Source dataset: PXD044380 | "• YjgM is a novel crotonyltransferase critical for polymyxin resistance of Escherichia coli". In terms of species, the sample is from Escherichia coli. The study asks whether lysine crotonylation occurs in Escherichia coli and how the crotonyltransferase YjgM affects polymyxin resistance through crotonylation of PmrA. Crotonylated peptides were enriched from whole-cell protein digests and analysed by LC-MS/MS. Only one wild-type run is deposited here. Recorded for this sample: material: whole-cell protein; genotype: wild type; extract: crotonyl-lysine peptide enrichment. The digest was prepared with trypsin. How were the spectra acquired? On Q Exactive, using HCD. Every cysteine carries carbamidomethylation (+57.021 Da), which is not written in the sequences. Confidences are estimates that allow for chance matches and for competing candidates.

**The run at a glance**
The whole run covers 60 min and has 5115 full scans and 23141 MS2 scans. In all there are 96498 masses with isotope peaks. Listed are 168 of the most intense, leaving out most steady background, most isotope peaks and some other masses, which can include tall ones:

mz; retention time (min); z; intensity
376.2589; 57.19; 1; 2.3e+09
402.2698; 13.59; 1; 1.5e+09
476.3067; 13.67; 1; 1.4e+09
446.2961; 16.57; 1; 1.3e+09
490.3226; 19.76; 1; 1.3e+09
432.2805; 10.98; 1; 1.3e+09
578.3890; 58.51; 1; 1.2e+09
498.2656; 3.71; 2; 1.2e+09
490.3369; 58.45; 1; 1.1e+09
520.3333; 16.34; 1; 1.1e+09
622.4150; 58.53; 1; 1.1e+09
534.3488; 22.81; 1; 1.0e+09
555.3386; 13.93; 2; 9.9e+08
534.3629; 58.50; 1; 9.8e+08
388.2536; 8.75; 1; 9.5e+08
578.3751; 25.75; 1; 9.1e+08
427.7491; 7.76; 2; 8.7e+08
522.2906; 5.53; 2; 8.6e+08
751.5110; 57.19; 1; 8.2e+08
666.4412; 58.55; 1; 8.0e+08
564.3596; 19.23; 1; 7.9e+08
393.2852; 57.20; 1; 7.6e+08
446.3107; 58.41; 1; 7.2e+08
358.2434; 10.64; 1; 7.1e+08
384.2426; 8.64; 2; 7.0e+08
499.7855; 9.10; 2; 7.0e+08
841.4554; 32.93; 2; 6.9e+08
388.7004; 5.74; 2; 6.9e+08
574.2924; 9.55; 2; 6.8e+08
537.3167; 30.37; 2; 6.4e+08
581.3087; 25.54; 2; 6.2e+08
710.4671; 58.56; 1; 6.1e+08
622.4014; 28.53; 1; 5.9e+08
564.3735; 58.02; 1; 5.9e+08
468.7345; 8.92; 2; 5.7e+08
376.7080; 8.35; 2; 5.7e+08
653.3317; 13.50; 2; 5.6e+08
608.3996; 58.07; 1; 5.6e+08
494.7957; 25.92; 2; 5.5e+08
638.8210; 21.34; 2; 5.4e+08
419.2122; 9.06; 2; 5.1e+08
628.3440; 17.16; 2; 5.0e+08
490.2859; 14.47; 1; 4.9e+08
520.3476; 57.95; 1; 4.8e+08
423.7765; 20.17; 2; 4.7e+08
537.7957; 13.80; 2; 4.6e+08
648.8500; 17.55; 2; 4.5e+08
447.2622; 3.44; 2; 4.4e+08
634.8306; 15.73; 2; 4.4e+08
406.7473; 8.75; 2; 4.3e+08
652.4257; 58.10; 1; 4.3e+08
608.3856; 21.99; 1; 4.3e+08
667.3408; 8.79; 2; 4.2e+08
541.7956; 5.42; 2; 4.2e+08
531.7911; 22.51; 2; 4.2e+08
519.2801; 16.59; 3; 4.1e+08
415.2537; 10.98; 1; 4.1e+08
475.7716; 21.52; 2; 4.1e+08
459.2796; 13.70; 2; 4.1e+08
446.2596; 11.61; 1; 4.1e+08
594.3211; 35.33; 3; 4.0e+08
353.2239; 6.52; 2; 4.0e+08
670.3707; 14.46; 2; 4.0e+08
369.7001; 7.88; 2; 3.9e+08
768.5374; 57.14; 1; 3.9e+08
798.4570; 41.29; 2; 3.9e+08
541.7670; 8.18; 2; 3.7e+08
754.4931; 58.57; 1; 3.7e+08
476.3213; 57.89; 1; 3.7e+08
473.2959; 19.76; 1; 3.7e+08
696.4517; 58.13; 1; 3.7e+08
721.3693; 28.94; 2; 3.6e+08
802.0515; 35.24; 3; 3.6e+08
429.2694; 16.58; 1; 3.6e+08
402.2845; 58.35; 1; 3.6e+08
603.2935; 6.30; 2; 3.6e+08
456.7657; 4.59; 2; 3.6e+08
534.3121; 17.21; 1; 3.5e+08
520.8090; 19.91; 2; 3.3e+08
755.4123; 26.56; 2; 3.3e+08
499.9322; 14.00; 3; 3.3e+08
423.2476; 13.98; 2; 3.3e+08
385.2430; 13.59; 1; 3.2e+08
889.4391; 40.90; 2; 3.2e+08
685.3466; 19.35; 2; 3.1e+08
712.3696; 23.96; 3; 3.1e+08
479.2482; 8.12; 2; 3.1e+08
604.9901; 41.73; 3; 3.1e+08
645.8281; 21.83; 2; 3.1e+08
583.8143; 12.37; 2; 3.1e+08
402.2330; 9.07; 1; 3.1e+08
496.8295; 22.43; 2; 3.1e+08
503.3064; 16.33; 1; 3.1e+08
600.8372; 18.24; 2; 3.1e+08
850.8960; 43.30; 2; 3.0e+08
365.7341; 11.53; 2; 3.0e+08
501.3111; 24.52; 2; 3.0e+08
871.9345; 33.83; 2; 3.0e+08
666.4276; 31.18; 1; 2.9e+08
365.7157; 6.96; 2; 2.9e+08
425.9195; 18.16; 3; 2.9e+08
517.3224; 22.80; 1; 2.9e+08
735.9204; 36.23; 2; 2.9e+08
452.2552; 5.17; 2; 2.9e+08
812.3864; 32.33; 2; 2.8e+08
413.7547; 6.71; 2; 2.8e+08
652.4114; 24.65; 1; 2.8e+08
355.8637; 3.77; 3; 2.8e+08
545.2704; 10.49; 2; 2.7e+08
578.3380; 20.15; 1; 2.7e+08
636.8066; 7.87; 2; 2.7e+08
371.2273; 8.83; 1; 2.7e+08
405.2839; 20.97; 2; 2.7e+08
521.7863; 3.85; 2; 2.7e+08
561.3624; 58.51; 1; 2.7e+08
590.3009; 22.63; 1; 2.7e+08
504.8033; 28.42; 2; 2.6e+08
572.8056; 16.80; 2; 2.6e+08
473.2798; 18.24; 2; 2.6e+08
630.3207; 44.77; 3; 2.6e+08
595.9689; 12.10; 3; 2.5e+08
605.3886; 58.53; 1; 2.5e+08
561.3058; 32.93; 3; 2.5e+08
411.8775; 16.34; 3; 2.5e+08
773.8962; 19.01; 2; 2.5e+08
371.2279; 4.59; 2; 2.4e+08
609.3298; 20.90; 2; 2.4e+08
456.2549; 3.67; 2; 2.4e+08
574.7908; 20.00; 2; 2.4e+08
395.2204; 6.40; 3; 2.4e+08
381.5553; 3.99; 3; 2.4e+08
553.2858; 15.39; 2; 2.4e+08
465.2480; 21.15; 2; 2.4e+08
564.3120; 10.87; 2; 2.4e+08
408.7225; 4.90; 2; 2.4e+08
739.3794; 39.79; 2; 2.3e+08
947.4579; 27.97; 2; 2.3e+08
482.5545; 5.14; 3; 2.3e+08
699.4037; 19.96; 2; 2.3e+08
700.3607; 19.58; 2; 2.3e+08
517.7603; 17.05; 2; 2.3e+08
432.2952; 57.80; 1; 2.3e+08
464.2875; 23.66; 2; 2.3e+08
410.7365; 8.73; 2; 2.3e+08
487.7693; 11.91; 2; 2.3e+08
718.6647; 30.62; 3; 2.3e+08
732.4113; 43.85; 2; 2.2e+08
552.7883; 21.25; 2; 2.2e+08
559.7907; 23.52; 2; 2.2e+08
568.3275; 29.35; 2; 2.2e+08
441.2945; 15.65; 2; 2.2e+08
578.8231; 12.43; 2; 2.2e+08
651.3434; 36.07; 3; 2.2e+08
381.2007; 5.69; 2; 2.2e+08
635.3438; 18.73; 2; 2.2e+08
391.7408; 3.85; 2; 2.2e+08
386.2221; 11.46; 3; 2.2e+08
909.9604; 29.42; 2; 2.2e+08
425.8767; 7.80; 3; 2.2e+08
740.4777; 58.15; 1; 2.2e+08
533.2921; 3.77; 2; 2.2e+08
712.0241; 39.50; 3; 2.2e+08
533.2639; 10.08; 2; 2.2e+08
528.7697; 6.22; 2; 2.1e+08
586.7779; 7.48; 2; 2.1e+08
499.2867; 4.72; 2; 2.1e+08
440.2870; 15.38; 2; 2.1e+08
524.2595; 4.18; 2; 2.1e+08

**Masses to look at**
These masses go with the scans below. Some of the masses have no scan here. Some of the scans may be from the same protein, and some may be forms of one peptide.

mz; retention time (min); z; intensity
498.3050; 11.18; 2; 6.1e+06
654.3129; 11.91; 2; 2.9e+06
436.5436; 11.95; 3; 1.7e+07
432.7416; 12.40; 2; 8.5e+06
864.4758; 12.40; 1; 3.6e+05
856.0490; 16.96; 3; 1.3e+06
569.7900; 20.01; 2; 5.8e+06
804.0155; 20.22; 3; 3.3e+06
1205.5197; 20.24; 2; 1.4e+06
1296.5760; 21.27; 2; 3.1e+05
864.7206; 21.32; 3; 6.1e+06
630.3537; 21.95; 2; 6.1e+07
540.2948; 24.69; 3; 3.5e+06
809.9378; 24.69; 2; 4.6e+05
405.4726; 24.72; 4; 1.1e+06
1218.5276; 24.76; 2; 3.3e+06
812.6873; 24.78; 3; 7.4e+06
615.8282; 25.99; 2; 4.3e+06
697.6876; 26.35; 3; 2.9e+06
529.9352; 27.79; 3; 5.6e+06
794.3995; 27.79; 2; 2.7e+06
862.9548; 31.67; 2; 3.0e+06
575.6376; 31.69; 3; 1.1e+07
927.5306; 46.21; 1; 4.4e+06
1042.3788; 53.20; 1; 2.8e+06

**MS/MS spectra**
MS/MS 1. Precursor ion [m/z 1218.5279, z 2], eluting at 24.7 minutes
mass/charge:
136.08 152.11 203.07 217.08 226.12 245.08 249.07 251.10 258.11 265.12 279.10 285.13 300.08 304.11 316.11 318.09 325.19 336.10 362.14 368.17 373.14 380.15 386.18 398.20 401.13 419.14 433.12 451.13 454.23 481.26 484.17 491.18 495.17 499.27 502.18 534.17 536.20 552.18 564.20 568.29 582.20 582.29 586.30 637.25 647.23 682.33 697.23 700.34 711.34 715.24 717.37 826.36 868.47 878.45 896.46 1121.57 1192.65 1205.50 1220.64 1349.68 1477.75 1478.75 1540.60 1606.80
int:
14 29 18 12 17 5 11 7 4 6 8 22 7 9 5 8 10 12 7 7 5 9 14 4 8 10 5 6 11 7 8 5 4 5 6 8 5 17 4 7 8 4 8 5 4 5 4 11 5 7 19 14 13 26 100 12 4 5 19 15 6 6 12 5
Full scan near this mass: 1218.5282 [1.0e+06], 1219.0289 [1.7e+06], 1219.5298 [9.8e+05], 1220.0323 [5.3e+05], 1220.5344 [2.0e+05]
Fragment matches: y2 +DD (249.07); y3 +S (336.10); y4 +D (451.13); y5 +T (552.18); y6 +Y (715.24); y14 (1540.60); b2 +FH (285.13); b3 +T (386.18); b4 +L (499.27); b5 +S (586.30); b7 +GG (700.34); b8 +K(cr) (896.46); b10 +PQ (1121.57); b11 +V (1220.64); b12 +E (1349.68); b14 +GA (1477.75); y3-H2O (318.09); y4-H2O (433.12); y5-H2O (534.17); y6-H2O (697.23); b3-H2O (368.17); b4-H2O (481.26); b5-H2O (568.29); b7-H2O (682.33); b8-H2O (878.45); a8 (868.47); a11 (1192.65); int(DS) (203.07); int(TD) (217.08); int(PQ) (226.12); int(ED) (245.08); int(DY-CO) (251.10); int(EGA) (258.11); int(YT) (265.12); int(DY) (279.10); int(TDS) (304.11); int(AED) (316.11); int(PQV) (325.19); int(DYT-H2O) (362.14); int(GAED) (373.14); int(DYT) (380.15); int(SGGK(cr)) (398.20); int(TDSD) (419.14); int(PQVE) (454.23); int(DYTD) (495.17); int(PQVEGA) (582.29); imm Y (136.08); b14 M+1 (1478.75)
Call: FHTLSGGK(cr)PQVEGAEDYTDSDD, high

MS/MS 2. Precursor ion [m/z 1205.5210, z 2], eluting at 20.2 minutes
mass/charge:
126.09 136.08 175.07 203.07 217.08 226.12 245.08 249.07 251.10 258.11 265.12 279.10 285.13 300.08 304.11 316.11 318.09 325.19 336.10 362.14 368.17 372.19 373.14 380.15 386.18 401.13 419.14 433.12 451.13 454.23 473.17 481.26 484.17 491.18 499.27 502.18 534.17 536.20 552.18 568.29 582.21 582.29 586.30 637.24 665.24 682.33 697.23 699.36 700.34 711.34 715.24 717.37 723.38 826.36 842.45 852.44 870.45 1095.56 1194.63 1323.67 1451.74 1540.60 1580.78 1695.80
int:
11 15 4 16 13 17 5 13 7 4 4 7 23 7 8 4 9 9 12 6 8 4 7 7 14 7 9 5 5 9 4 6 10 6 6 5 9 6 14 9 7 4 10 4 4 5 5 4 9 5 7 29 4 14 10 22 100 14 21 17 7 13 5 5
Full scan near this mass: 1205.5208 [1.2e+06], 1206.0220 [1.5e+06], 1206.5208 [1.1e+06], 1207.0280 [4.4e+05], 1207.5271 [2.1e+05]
Compared with scan 1, the neutral mass is about 26.01 Da lighter. The peaks in common include that scan's b5, b7, y2, y3, y4, y5, y6 and y14. Shifted by that mass: scan 1's b8 to 870.45, b10 to 1095.56, b11 to 1194.63, b12 to 1323.67, b14 to 1451.74.
Fragment matches: y2 +DD (249.07); y3 +S (336.10); y4 +D (451.13); y5 +T (552.18); y6 +Y (715.24); y14 (1540.60); b2 +FH (285.13); b3 +T (386.18); b4 +L (499.27); b5 +S (586.30); b7 +GG (700.34); b8 +K(ac) (870.45); b10 +PQ (1095.56); b11 +V (1194.63); b12 +E (1323.67); b14 +GA (1451.74); b15 +E (1580.78); b16 +D (1695.80); y3-H2O (318.09); y4-H2O (433.12); y5-H2O (534.17); y6-H2O (697.23); b3-H2O (368.17); b4-H2O (481.26); b5-H2O (568.29); b7-H2O (682.33); b8-H2O (852.44); b14-H2O(2+) (717.37); a8 (842.45); int(DS-CO) (175.07); int(DS) (203.07); int(TD) (217.08); int(PQ) (226.12); int(ED) (245.08); int(DY-CO) (251.10); int(EGA) (258.11); int(YT) (265.12); int(DY) (279.10); int(TDS) (304.11); int(AED) (316.11); int(GK(ac)P) (325.19); int(DYT-H2O) (362.14); int(SGGK(ac)) (372.19); int(GAED) (373.14); int(DYT) (380.15); int(TDSD) (419.14); int(PQVE) (454.23); int(PQVEGA) (582.29); imm K(ac)-NH3 (126.09); imm Y (136.08)
Call: FHTLSGGK(ac)PQVEGAEDYTDSDD, fairly high

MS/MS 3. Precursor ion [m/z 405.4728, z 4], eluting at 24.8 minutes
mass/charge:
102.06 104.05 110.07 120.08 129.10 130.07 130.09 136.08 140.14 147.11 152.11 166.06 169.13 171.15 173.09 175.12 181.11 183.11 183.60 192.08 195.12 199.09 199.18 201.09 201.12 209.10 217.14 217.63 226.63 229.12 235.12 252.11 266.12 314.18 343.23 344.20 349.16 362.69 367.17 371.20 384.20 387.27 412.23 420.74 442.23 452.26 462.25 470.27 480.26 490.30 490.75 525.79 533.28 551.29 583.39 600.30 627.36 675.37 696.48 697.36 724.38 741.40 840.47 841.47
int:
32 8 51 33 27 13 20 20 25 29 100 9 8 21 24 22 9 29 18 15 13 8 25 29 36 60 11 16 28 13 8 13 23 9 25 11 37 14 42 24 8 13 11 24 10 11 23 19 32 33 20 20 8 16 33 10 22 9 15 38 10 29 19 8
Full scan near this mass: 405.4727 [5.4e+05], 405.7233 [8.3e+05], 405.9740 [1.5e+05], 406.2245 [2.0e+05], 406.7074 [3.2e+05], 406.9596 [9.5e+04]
Fragment matches: y1 +K (147.11); y2 +K(cr) (343.23); y3 +F (490.30); y4 +H (627.36); y4(2+) (314.18); y5 +N (741.40); y5(2+) (371.20); y6 +V (840.47); y6(2+) (420.74); y7(2+) +V (470.27); b2 +AH (209.10); b3 +G (266.12); b4 +T (367.17); b5 +I (480.26); b6 +A (551.29); y1-H2O (129.10); y1-NH3 (130.09); y5-NH3 (724.38); y5-NH3(2+) (362.69); y6-NH3(2+) (412.23); y8-H2O(2+) (525.79); b4-H2O (349.16); b5-H2O (462.25); b6-H2O (533.28); a2 (181.11); a5 (452.26); int(AE-CO) (173.09); int(AE) (201.09); int(EV-CO) (201.12); int(EV) (229.12); int(NH) (252.11); int(FK(cr)) (344.20); imm E (102.06); imm H (110.07); imm F (120.08)
Call: AHGTIAEVVNHFK(cr)K, high

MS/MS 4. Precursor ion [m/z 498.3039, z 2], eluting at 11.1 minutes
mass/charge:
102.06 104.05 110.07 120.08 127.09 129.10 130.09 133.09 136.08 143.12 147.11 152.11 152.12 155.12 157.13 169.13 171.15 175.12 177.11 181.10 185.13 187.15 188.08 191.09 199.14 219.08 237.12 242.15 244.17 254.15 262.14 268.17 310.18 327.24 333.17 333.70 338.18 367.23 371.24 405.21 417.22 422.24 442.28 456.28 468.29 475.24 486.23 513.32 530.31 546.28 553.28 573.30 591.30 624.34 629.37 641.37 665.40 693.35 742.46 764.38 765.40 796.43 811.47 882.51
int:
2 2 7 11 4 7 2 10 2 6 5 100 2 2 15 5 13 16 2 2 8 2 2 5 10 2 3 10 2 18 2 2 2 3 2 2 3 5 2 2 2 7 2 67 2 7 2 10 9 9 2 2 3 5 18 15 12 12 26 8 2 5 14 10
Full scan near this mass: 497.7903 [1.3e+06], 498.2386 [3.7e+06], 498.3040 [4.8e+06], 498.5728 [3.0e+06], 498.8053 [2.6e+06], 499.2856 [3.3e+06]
Fragment matches: y1 +R (175.12); y2 +K(cr) (371.24); y3 +A (442.28); y4 +A (513.32); y5 +Q (641.37); y7 +GI (811.47); y8 +A (882.51); b2 +IA (185.13); b3 +G (242.15); y5-NH3 (624.34); a2 (157.13)
Call: IAGIQAAK(cr)R, high

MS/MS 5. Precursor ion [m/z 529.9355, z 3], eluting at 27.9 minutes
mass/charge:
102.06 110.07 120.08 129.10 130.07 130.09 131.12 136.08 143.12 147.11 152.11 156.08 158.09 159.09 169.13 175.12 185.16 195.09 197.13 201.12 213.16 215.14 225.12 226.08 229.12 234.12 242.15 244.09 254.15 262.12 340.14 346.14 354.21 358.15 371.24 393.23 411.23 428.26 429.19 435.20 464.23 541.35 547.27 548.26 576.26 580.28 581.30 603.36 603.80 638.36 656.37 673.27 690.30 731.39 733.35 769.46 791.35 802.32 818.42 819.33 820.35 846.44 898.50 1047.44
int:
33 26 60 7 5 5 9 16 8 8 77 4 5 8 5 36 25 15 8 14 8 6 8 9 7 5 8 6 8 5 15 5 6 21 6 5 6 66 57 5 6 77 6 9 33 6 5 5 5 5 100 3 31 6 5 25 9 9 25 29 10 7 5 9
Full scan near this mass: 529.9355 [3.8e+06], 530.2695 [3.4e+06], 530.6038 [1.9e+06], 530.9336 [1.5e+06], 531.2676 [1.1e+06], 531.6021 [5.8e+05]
Fragment matches: y1 +R (175.12); y2 +K(cr) (371.24); y3 +G (428.26); y4 +L (541.35); y5 +D (656.37); y6 +L (769.46); y7 +E (898.50); b2 +HG (195.09); b3 +Y (358.15); b4 +A (429.19); b5 +F (576.26); b6 +N (690.30); b9 +ELD (1047.44); y1-NH3 (158.09); y2-NH3 (354.21); y3-NH3 (411.23); y5-H2O (638.36); b3-H2O (340.14); b6-NH3 (673.27); b7-NH3 (802.32); a5 (548.26); int(LD-CO) (201.12); int(NE-H2O) (226.08); int(LD) (229.12); int(FN-CO) (234.12); int(NE) (244.09); int(GK(cr)) (254.15); int(FN) (262.12); imm E (102.06); imm H (110.07); imm F (120.08); imm Y (136.08)
Call: HGYAFNELDLGK(cr)R, high

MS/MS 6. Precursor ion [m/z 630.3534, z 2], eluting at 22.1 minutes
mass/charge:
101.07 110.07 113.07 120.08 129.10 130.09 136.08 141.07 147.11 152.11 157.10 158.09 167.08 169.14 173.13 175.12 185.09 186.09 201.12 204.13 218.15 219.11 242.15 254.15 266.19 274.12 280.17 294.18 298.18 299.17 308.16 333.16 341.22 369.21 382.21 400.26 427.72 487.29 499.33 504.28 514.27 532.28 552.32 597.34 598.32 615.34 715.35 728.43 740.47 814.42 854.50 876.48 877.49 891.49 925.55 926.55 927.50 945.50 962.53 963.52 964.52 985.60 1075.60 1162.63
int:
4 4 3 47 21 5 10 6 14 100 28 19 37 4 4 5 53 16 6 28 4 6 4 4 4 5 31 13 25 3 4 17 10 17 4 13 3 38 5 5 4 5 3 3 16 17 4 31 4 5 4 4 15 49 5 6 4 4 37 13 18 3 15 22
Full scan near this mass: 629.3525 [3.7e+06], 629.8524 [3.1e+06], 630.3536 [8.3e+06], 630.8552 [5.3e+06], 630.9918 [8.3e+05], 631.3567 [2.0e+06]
Fragment matches: no ion series assigned
Call: unassigned

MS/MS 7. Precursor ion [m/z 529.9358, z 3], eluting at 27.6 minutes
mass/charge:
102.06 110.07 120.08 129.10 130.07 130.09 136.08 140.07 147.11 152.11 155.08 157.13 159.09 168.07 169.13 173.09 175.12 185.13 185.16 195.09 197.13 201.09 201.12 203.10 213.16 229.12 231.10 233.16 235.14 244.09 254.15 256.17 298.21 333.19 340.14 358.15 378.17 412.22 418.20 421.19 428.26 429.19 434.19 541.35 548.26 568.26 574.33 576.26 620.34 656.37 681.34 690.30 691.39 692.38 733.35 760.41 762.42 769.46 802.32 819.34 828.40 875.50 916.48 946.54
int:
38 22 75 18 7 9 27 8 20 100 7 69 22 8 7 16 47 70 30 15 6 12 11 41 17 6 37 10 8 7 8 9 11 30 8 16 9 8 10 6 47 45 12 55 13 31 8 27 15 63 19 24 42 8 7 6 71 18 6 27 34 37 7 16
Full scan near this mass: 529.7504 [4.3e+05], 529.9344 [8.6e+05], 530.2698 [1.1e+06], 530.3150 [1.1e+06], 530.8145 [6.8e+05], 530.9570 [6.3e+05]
The same precursor as scan 5 and at about the same time. Shared peaks include that scan's b4, b5, b6, y1, y3, y4, y5 and y6.
Fragment matches: y1 +R (175.12); y3 +GK(cr) (428.26); y4 +L (541.35); y5 +D (656.37); y6 +L (769.46); b2 +HG (195.09); b3 +Y (358.15); b4 +A (429.19); b5 +F (576.26); b6 +N (690.30); b7 +E (819.34); b3-H2O (340.14); b7-NH3 (802.32); a5 (548.26); imm E (102.06); imm H (110.07); imm F (120.08); imm Y (136.08)
Call: HGYAFNELDLGK(cr)R, high
Likely co-fragmented peptide: TEFLFMDR, 2+, precursor 529.75. Ions: b2 (231.10); b3 (378.17); y3 (421.19); y4 (568.26); y5 (681.34)

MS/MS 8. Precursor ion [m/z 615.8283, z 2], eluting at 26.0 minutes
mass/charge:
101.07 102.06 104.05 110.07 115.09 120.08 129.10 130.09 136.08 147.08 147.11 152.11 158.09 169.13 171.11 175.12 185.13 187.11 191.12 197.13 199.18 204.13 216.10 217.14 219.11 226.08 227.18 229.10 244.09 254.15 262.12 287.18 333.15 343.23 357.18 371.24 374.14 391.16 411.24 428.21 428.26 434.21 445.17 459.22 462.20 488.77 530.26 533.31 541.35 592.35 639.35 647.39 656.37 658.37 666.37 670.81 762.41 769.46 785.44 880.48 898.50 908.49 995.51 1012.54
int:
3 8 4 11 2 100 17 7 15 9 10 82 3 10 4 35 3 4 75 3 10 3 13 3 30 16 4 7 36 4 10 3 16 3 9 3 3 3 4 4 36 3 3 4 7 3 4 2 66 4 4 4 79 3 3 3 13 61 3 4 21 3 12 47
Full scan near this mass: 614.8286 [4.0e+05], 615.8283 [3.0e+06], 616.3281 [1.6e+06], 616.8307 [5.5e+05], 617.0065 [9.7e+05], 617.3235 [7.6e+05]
Compared with scan 5, this peptide measures about 357.14 Da lighter. The peaks in common include that scan's y1, y2, y3, y4, y5, y6 and y7. Shifted by that mass: scan 5's b5 to 219.11 (b2 here), b6 to 333.15 (b3 here).
Fragment matches: y1 +R (175.12); y2 +K(cr) (371.24); y3 +G (428.26); y4 +L (541.35); y5 +D (656.37); y6 +L (769.46); y7 +E (898.50); y8 +N (1012.54); b2 +AF (219.11); b3 +N (333.15); b4 +E (462.20); y1-NH3 (158.09); y3-NH3 (411.24); y5-NH3 (639.35); y7-H2O (880.48); b4-NH3 (445.17); a2 (191.12); a4 (434.21); int(LG) (171.11); int(NE-CO) (216.10); int(NE-H2O) (226.08); int(NE) (244.09); int(GK(cr)) (254.15); int(FN) (262.12); int(NEL) (357.18); int(FNE) (391.16); imm E (102.06); imm F (120.08)
Call: AFNELDLGK(cr)R, fairly high

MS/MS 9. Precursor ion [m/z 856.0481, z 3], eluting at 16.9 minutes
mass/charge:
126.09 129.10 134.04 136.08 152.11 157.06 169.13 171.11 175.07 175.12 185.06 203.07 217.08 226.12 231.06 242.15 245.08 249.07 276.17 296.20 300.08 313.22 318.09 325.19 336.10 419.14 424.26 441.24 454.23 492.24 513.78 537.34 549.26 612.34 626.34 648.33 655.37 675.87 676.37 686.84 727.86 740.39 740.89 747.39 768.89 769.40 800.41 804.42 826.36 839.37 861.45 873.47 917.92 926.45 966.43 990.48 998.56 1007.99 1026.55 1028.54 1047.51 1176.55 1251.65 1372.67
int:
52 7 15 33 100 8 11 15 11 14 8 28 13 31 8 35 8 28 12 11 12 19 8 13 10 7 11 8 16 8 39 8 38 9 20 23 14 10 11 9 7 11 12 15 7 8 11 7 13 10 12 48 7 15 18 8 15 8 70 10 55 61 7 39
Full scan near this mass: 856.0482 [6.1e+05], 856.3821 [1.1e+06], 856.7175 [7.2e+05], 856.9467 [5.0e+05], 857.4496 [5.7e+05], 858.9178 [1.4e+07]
Relative to scan 2, this peptide measures about 156.10 Da heavier. Shared peaks include scan 2's y2 and y3. Moved by the same mass: scan 2's b2 to 441.24 (b3 here), b4 to 655.37 (b5 here), b8 to 1026.55 (b9 here), b10 to 1251.65 (b11 here).
Fragment matches: y1 +D (134.04); y2 +D (249.07); y3 +S (336.10); b3 +RFH (441.24); b5 +TL (655.37); b9 (1026.55); b9(2+) (513.78); b11 +PQ (1251.65); b11(2+) (626.34); b12(2+) +V (675.87); b13(2+) +E (740.39); b14(2+) +G (768.89); b15(2+) +A (804.42); b17(2+) +ED (926.45); b18(2+) +Y (1007.99); y2-H2O (231.06); y3-H2O (318.09); a9 (998.56); int(GK(ac)P) (325.19); int(TDSD) (419.14); int(PQVE) (454.23); imm K(ac)-NH3 (126.09); imm Y (136.08); b12(2+) M+1 (676.37); b13(2+) M+1 (740.89); b14(2+) M+1 (769.40)
Call: RFHTLSGGK(ac)PQVEGAEDYTDSDD, fairly high

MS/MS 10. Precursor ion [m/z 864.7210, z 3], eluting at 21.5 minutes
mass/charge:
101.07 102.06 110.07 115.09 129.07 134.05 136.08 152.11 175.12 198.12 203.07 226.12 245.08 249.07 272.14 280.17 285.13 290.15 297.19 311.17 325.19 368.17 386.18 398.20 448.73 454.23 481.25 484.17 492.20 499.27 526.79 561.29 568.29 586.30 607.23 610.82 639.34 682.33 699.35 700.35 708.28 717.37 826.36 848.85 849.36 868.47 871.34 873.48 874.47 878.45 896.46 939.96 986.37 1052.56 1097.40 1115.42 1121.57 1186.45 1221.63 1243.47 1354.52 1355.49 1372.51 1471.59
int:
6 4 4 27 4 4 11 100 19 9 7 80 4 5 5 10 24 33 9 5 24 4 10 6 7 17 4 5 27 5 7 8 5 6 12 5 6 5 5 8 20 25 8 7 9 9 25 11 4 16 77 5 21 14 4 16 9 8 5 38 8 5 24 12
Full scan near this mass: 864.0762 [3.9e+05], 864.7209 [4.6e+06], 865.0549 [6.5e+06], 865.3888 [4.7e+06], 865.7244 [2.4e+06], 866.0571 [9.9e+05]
Fragment matches: no ion series assigned
Call: unknown

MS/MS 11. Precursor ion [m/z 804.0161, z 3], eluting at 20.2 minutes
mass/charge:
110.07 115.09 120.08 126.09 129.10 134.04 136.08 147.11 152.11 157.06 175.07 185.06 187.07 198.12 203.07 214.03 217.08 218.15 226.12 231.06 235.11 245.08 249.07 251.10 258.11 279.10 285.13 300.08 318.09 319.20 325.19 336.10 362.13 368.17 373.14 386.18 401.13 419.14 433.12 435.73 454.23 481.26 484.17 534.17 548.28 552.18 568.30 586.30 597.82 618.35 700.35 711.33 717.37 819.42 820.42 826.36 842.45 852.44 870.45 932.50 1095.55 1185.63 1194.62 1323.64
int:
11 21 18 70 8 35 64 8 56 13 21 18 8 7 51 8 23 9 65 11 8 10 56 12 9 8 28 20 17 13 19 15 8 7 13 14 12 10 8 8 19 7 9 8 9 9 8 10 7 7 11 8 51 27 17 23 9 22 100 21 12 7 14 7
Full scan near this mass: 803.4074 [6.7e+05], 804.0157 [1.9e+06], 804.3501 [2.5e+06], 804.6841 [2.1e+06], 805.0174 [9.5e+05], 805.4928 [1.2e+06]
Same neutral mass as scan 2, in a different charge state and at about the same time. Shared peaks include scan 2's b5, b7, b8, b10, b11, y2, y3 and y5.
Fragment matches: y1 +D (134.04); y2 +D (249.07); y3 +S (336.10); y5 +TD (552.18); b2 +FH (285.13); b3 +T (386.18); b5 +LS (586.30); b7 +GG (700.35); b8 +K(ac) (870.45); b8(2+) (435.73); b10 +PQ (1095.55); b10(2+) (548.28); b11 +V (1194.62); b11(2+) (597.82); y2-H2O (231.06); y3-H2O (318.09); y4-H2O (433.12); y5-H2O (534.17); b3-H2O (368.17); b4-H2O (481.26); b8-H2O (852.44); b14-H2O(2+) (717.37); a8 (842.45); int(DS-CO) (175.07); int(DS-H2O) (185.06); int(EG) (187.07); int(PQ-CO) (198.12); int(DS) (203.07); int(TD) (217.08); int(PQ) (226.12); int(ED) (245.08); int(DY-CO) (251.10); int(EGA) (258.11); int(DY) (279.10); int(GK(ac)P) (325.19); int(GAED) (373.14); int(TDSD) (419.14); int(PQVE) (454.23); imm H (110.07); imm F (120.08); imm K(ac)-NH3 (126.09); imm Y (136.08)
Call: FHTLSGGK(ac)PQVEGAEDYTDSDD, fairly high

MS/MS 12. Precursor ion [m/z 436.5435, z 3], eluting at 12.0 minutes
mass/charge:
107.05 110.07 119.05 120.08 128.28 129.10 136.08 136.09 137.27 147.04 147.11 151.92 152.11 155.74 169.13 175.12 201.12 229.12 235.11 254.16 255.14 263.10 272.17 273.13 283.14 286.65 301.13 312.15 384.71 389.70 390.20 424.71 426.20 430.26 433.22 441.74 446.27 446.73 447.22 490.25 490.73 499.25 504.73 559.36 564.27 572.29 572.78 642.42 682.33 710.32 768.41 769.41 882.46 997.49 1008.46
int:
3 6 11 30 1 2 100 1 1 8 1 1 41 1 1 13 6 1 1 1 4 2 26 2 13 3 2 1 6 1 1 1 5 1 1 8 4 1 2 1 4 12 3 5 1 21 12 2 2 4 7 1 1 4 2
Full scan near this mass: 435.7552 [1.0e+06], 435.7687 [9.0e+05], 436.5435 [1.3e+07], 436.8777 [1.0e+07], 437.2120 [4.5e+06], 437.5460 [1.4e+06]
Fragment matches: y1 +R (175.12); y2 +P (272.17); y4 +HY (572.29); y4(2+) (286.65); y5 +K(cr) (768.41); y5(2+) (384.71); y6 +N (882.46); y6(2+) (441.74); y7 +D (997.49); y7(2+) (499.25); y8(2+) +F (572.78); y2-H2O (254.16); y2-NH3 (255.14); y6-NH3(2+) (433.22); y7-H2O(2+) (490.25); y7-NH3(2+) (490.73); y8-NH3(2+) (564.27); a2 (283.14); int(FD-CO) (235.11); int(FD) (263.10); int(HY-CO) (273.13); int(HY) (301.13); int(DNK(cr)) (426.20); imm H (110.07); imm F (120.08); imm Y (136.08)
Call: YFDNK(cr)HYPR, high

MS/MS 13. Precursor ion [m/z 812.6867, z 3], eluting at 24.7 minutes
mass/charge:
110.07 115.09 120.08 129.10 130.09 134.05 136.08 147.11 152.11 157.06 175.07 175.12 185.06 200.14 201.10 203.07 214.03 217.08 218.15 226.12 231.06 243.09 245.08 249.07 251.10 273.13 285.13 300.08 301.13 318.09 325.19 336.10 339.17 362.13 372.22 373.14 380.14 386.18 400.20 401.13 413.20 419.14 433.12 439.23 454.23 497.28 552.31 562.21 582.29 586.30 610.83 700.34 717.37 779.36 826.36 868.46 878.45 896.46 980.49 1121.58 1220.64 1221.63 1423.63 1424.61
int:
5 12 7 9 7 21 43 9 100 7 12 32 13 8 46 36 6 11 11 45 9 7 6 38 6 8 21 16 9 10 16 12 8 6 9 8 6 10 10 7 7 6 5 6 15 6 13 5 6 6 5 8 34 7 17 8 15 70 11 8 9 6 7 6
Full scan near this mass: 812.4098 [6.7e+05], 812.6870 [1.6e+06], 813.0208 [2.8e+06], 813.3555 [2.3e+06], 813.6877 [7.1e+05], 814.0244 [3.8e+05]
Same neutral mass as scan 1, at another charge and at about the same time. Recurring here: that scan's b3, b5, b7, b8, b10, b11, y2 and y3.
Fragment matches: y1 +D (134.05); y2 +D (249.07); y3 +S (336.10); b2 +FH (285.13); b3 +T (386.18); b5 +LS (586.30); b7 +GG (700.34); b8 +K(cr) (896.46); b10 +PQ (1121.58); b11 +V (1220.64); b11(2+) (610.83); y2-H2O (231.06); y3-H2O (318.09); y4-H2O (433.12); b8-H2O (878.45); a8 (868.46); int(PQV) (325.19); int(DYT-H2O) (362.13); int(GAED) (373.14); int(DYT) (380.14); int(TDSD) (419.14); int(HTLS) (439.23); int(PQVE) (454.23); int(PQVEGA) (582.29); imm H (110.07); imm F (120.08); imm Y (136.08)
Call: FHTLSGGK(cr)PQVEGAEDYTDSDD, fairly high

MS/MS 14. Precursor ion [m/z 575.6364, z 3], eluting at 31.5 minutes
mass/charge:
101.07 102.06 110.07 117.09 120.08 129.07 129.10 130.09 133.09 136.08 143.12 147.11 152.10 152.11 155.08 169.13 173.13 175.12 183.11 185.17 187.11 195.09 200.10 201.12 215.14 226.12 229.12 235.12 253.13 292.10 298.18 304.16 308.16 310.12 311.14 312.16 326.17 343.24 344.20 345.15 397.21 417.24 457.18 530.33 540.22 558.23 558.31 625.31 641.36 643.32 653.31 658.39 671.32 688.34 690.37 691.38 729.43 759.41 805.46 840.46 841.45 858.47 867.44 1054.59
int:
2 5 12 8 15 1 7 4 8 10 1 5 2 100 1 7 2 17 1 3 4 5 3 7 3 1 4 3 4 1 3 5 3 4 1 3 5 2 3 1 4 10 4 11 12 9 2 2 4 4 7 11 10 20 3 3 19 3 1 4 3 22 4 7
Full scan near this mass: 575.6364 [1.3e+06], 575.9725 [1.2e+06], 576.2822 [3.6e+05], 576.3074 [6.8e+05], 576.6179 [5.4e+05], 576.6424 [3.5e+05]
Fragment matches: y1 +R (175.12); y2 +E (304.16); y3 +L (417.24); y4 +L (530.33); y5 +Q (658.39); y6 +A (729.43); y7 +E (858.47); y8 +K(cr) (1054.59); b2 +HG (195.09); b3 +D (310.12); b4 +F (457.18); b5 +T (558.23); b6 +I (671.32); b7 +K(cr) (867.44); y5-NH3 (641.36); y7-H2O (840.46); y7-NH3 (841.45); b3-H2O (292.10); b5-H2O (540.22); b6-H2O (653.31); a6 (643.32); int(AQ) (200.10); int(TI) (215.14); int(K(cr)E-CO) (298.18); int(K(cr)E-H2O) (308.16); int(K(cr)E) (326.17); int(K(cr)EA) (397.21); imm Q (101.07); imm E (102.06); imm H (110.07); imm F (120.08)
Call: HGDFTIK(cr)EAQLLER, high

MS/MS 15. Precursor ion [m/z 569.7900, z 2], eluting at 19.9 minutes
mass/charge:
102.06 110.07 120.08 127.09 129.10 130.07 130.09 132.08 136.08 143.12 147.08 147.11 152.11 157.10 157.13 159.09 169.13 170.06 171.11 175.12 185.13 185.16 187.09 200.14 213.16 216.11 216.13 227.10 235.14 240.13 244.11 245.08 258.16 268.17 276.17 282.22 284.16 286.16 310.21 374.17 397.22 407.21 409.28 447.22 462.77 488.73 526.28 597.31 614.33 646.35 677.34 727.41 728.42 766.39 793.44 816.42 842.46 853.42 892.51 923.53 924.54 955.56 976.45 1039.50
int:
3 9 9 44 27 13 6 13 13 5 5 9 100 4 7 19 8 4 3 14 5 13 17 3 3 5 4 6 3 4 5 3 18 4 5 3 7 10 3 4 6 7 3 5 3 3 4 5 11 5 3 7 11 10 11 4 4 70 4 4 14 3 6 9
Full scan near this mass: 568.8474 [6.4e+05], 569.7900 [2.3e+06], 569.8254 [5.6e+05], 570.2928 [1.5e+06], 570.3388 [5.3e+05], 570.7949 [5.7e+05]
Fragment matches: y1 +R (175.12); y2 +T (276.17); y3 +M (407.21); y5 +K(cr)Y (766.39); y6 +S (853.42); y7 +W (1039.50); b2 +VW (286.16); a2 (258.16); int(SK(cr)Y) (447.22); imm Y (136.08); imm W (159.09)
Call: VWSK(cr)YMTR, high

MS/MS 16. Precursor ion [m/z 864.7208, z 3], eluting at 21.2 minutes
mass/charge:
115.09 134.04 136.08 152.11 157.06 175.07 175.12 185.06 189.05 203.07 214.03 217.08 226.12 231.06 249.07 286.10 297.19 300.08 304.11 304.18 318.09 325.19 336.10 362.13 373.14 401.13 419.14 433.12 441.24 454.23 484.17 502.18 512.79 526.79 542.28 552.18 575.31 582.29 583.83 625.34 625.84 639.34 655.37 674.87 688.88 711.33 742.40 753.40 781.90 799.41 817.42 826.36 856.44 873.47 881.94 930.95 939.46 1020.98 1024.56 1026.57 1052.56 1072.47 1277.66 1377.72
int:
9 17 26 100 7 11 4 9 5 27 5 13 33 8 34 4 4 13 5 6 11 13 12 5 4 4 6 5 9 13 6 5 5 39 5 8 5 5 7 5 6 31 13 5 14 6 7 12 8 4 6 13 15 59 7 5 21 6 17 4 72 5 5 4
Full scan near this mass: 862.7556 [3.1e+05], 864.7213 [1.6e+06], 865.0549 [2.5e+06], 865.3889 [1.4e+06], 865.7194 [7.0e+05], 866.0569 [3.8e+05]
Compared with scan 1, the neutral mass is about 156.10 Da heavier. Recurring here: that scan's y2, y3 and y5. Moved by the same mass: that scan's b2 to 441.24 (b3 here), b3 to 542.28 (b4 here), b4 to 655.37 (b5 here), b5 to 742.40 (b6 here), b7 to 856.44 (b8 here).
Fragment matches: y1 +D (134.04); y2 +D (249.07); y3 +S (336.10); y5 +TD (552.18); b2 +RF (304.18); b3 +H (441.24); b4 +T (542.28); b5 +L (655.37); b6 +S (742.40); b7 +G (799.41); b8 +G (856.44); b9 +K(cr) (1052.56); b9(2+) (526.79); b10(2+) +P (575.31); b11(2+) +Q (639.34); b12(2+) +V (688.88); b13(2+) +E (753.40); b14(2+) +G (781.90); b15(2+) +A (817.42); b16(2+) +E (881.94); b17(2+) +D (939.46); b18(2+) +Y (1020.98); y2-H2O (231.06); y3-H2O (318.09); y4-H2O (433.12); b17-NH3(2+) (930.95); a9 (1024.56); int(DS-CO) (175.07); int(DS-H2O) (185.06); int(DS) (203.07); int(TD) (217.08); int(PQ) (226.12); int(TDS-H2O) (286.10); int(TDS) (304.11); int(PQV) (325.19); int(GAED) (373.14); int(TDSD) (419.14); int(PQVE) (454.23); int(PQVEGA) (582.29); imm Y (136.08)
Call: RFHTLSGGK(cr)PQVEGAEDYTDSDD, high

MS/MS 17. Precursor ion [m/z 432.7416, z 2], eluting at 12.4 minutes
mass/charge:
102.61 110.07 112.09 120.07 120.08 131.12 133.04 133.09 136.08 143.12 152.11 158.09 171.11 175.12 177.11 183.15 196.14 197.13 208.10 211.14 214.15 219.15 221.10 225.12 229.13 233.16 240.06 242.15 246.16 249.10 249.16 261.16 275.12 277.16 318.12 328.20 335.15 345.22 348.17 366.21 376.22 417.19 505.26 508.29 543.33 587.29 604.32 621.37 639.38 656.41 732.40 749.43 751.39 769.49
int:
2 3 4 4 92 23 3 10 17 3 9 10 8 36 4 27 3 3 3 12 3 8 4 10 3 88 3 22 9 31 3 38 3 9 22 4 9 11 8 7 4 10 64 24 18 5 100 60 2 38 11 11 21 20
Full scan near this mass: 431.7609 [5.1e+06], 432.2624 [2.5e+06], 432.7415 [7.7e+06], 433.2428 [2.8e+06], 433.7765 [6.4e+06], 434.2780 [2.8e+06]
Fragment matches: y1 +R (175.12); y2 +C (335.15); y4 +AV (505.26); y5 +V (604.32); y6 +F (751.39); b2 +LF (261.16); y1-NH3 (158.09); y2-NH3 (318.12); y3-NH3 (417.19); y5-NH3 (587.29); a2 (233.16); int(VA-CO) (143.12); int(VA) (171.11); imm R-NH3 (112.09); imm F (120.08); imm C(cam) (133.04)
Call: LFVAVCR, fairly high

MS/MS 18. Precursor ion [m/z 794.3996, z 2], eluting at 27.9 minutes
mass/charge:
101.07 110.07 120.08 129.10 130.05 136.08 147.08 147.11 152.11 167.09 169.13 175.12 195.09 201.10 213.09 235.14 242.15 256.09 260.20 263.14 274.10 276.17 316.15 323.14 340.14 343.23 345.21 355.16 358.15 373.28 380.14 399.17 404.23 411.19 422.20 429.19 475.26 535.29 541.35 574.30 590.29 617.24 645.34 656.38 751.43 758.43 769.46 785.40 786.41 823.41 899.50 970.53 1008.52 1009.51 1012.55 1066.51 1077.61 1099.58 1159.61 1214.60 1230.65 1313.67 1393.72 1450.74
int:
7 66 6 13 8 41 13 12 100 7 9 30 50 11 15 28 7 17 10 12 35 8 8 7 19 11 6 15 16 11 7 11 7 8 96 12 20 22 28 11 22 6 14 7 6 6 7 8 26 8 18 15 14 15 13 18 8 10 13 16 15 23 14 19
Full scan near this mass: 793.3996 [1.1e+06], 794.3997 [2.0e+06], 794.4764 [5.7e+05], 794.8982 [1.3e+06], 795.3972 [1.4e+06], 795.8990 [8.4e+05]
Same neutral mass as scan 5, at another charge and at about the same time. Shared peaks include that scan's b2, b3, b4, y1, y4, y5 and y6.
Fragment matches: y1 +R (175.12); y4 +LGK(cr) (541.35); y5 +D (656.38); y6 +L (769.46); y8 +NE (1012.55); y9 +F (1159.61); y10 +A (1230.65); y11 +Y (1393.72); y12 +G (1450.74); b2 +HG (195.09); b3 +Y (358.15); b4 +A (429.19); b3-H2O (340.14); a2 (167.09); precursor-H2O(2+) (785.40); imm H (110.07); imm F (120.08); imm Y (136.08)
Call: HGYAFNELDLGK(cr)R, high

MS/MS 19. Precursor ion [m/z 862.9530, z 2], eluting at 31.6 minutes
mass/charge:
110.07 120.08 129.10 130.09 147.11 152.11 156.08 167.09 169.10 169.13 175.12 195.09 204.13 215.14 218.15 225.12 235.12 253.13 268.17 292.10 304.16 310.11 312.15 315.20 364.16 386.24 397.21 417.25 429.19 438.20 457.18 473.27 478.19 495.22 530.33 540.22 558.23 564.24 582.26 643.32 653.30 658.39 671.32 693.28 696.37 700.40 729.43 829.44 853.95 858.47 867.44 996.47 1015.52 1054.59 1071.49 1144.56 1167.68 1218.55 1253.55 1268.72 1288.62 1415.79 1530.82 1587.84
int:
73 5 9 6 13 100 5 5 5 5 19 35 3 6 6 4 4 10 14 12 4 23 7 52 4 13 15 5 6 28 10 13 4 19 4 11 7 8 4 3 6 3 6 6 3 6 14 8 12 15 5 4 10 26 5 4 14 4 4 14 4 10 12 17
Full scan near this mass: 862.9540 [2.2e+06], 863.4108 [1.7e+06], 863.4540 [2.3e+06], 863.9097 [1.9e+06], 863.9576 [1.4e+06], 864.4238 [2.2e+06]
The same neutral mass as scan 14, in a different charge state and at about the same time. The peaks in common include that scan's y1, y2, y3, y4, y5, y6, y7 and y8.
Fragment matches: y1 +R (175.12); y2 +E (304.16); y3 +L (417.25); y4 +L (530.33); y5 +Q (658.39); y6 +A (729.43); y7 +E (858.47); y8 +K(cr) (1054.59); y9 +I (1167.68); y10 +T (1268.72); y11 +F (1415.79); y12 +D (1530.82); y13 +G (1587.84); b2 +HG (195.09); b3 +D (310.11); b4 +F (457.18); b5 +T (558.23); b6 +I (671.32); b7 +K(cr) (867.44); b8 +E (996.47); b3-H2O (292.10); b5-H2O (540.22); b6-H2O (653.30); a2 (167.09); a4 (429.19); a6 (643.32); precursor-H2O(2+) (853.95); int(TI) (215.14); int(K(cr)EA) (397.21); imm H (110.07); imm F (120.08)
Call: HGDFTIK(cr)EAQLLER, high

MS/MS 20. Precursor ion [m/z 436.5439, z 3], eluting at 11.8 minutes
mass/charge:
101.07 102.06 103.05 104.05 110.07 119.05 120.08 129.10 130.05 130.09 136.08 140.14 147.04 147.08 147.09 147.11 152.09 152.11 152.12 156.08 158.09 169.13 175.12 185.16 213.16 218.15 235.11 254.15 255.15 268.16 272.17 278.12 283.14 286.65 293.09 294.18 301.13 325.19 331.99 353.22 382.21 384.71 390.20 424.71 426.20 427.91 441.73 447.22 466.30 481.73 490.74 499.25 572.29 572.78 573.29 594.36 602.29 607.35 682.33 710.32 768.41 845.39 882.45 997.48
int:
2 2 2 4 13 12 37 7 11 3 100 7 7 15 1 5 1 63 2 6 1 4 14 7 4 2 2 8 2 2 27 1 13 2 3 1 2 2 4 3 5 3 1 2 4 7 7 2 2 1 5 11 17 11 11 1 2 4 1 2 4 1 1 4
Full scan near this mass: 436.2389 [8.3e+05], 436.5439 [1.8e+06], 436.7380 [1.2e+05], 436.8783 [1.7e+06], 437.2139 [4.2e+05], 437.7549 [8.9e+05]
Same precursor as scan 12 and at about the same time. The peaks in common include that scan's y4(2+), y5, y5(2+), y6, y6(2+), y7, y7(2+) and y8(2+).
Fragment matches: y1 +R (175.12); y2 +P (272.17); y4 +HY (572.29); y4(2+) (286.65); y5 +K(cr) (768.41); y5(2+) (384.71); y6 +N (882.45); y6(2+) (441.73); y7 +D (997.48); y7(2+) (499.25); y8(2+) +F (572.78); y1-NH3 (158.09); y2-NH3 (255.15); y7-NH3(2+) (490.74); a2 (283.14); int(HY) (301.13); int(DNK(cr)) (426.20); imm H (110.07); imm F (120.08); imm Y (136.08)
Call: YFDNK(cr)HYPR, high

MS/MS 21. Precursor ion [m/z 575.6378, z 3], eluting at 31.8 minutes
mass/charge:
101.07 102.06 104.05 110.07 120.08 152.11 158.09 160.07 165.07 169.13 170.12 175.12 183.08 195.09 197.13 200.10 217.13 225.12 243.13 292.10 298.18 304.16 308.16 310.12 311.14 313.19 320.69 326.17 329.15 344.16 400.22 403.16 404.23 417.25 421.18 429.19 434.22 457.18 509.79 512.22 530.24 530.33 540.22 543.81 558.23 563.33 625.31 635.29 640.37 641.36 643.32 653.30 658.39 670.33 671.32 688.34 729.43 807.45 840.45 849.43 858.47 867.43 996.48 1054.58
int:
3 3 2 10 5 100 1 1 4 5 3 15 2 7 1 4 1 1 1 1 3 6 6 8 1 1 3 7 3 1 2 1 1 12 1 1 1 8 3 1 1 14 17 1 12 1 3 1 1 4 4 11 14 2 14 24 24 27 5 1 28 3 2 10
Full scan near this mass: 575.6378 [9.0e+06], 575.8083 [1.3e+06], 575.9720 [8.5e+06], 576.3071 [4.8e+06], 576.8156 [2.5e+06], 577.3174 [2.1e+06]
Same neutral mass as scan 19, in a different charge state and at about the same time. The peaks in common include that scan's y1, y2, y3, y4, y5, y6, y7 and y8.
Fragment matches: y1 +R (175.12); y2 +E (304.16); y3 +L (417.25); y4 +L (530.33); y5 +Q (658.39); y6 +A (729.43); y7 +E (858.47); y8 +K(cr) (1054.58); b2 +HG (195.09); b3 +D (310.12); b4 +F (457.18); b5 +T (558.23); b6 +I (671.32); b7 +K(cr) (867.43); b7(2+) (434.22); b8 +E (996.48); y1-NH3 (158.09); y3-NH3 (400.22); y5-H2O (640.37); y5-NH3 (641.36); y5-H2O(2+) (320.69); b3-H2O (292.10); b5-H2O (540.22); b6-H2O (653.30); b7-H2O (849.43); a4 (429.19); a6 (643.32); int(AQ) (200.10); int(LE-H2O) (225.12); int(LE) (243.13); int(K(cr)E-CO) (298.18); int(K(cr)E-H2O) (308.16); int(AQL) (313.19); int(K(cr)E) (326.17); int(GDFT) (421.18); imm Q (101.07); imm E (102.06); imm H (110.07); imm F (120.08)
Call: HGDFTIK(cr)EAQLLER, high

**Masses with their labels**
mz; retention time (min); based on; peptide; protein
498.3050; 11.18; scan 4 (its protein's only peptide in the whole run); IAGIQAAK(cr)R; moaC (rests on one peptide)
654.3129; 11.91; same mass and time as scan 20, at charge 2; YFDNK(cr)HYPR; maoP
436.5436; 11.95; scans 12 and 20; YFDNK(cr)HYPR; maoP
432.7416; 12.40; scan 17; LFVAVCR; maoP
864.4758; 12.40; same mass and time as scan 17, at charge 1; LFVAVCR; maoP
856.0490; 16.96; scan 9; RFHTLSGGK(ac)PQVEGAEDYTDSDD; maoP
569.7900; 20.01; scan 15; VWSK(cr)YMTR; maoP
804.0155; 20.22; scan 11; FHTLSGGK(ac)PQVEGAEDYTDSDD; maoP
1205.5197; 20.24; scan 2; FHTLSGGK(ac)PQVEGAEDYTDSDD; maoP
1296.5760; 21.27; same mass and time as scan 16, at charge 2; RFHTLSGGK(cr)PQVEGAEDYTDSDD; maoP
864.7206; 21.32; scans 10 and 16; RFHTLSGGK(cr)PQVEGAEDYTDSDD; maoP
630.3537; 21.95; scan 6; unknown; -
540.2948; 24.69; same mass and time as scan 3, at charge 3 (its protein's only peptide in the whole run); AHGTIAEVVNHFK(cr)K; plsC (rests on one peptide)
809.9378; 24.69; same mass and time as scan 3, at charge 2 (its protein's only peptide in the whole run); AHGTIAEVVNHFK(cr)K; plsC (rests on one peptide)
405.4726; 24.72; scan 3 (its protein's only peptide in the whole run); AHGTIAEVVNHFK(cr)K; plsC (rests on one peptide)
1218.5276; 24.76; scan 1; FHTLSGGK(cr)PQVEGAEDYTDSDD; maoP
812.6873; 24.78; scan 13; FHTLSGGK(cr)PQVEGAEDYTDSDD; maoP
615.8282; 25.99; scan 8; AFNELDLGK(cr)R; maoP
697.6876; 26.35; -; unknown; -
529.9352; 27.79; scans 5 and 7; HGYAFNELDLGK(cr)R; maoP
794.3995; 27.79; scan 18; HGYAFNELDLGK(cr)R; maoP
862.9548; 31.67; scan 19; HGDFTIK(cr)EAQLLER; maoP
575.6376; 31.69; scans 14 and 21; HGDFTIK(cr)EAQLLER; maoP
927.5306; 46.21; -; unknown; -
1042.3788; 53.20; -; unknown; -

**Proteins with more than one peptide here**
- Scans 1, 2, 5, 7, 8, 9, 11, 12, 13, 14, 15, 16, 17, 18, 19, 20 and 21: 8 peptides of Macrodomain Ori protein (maoP, P0ADN4). These scans cover residues 11-19, 24-50, 59-65, 77-84 and 90-112 of its 112 residues.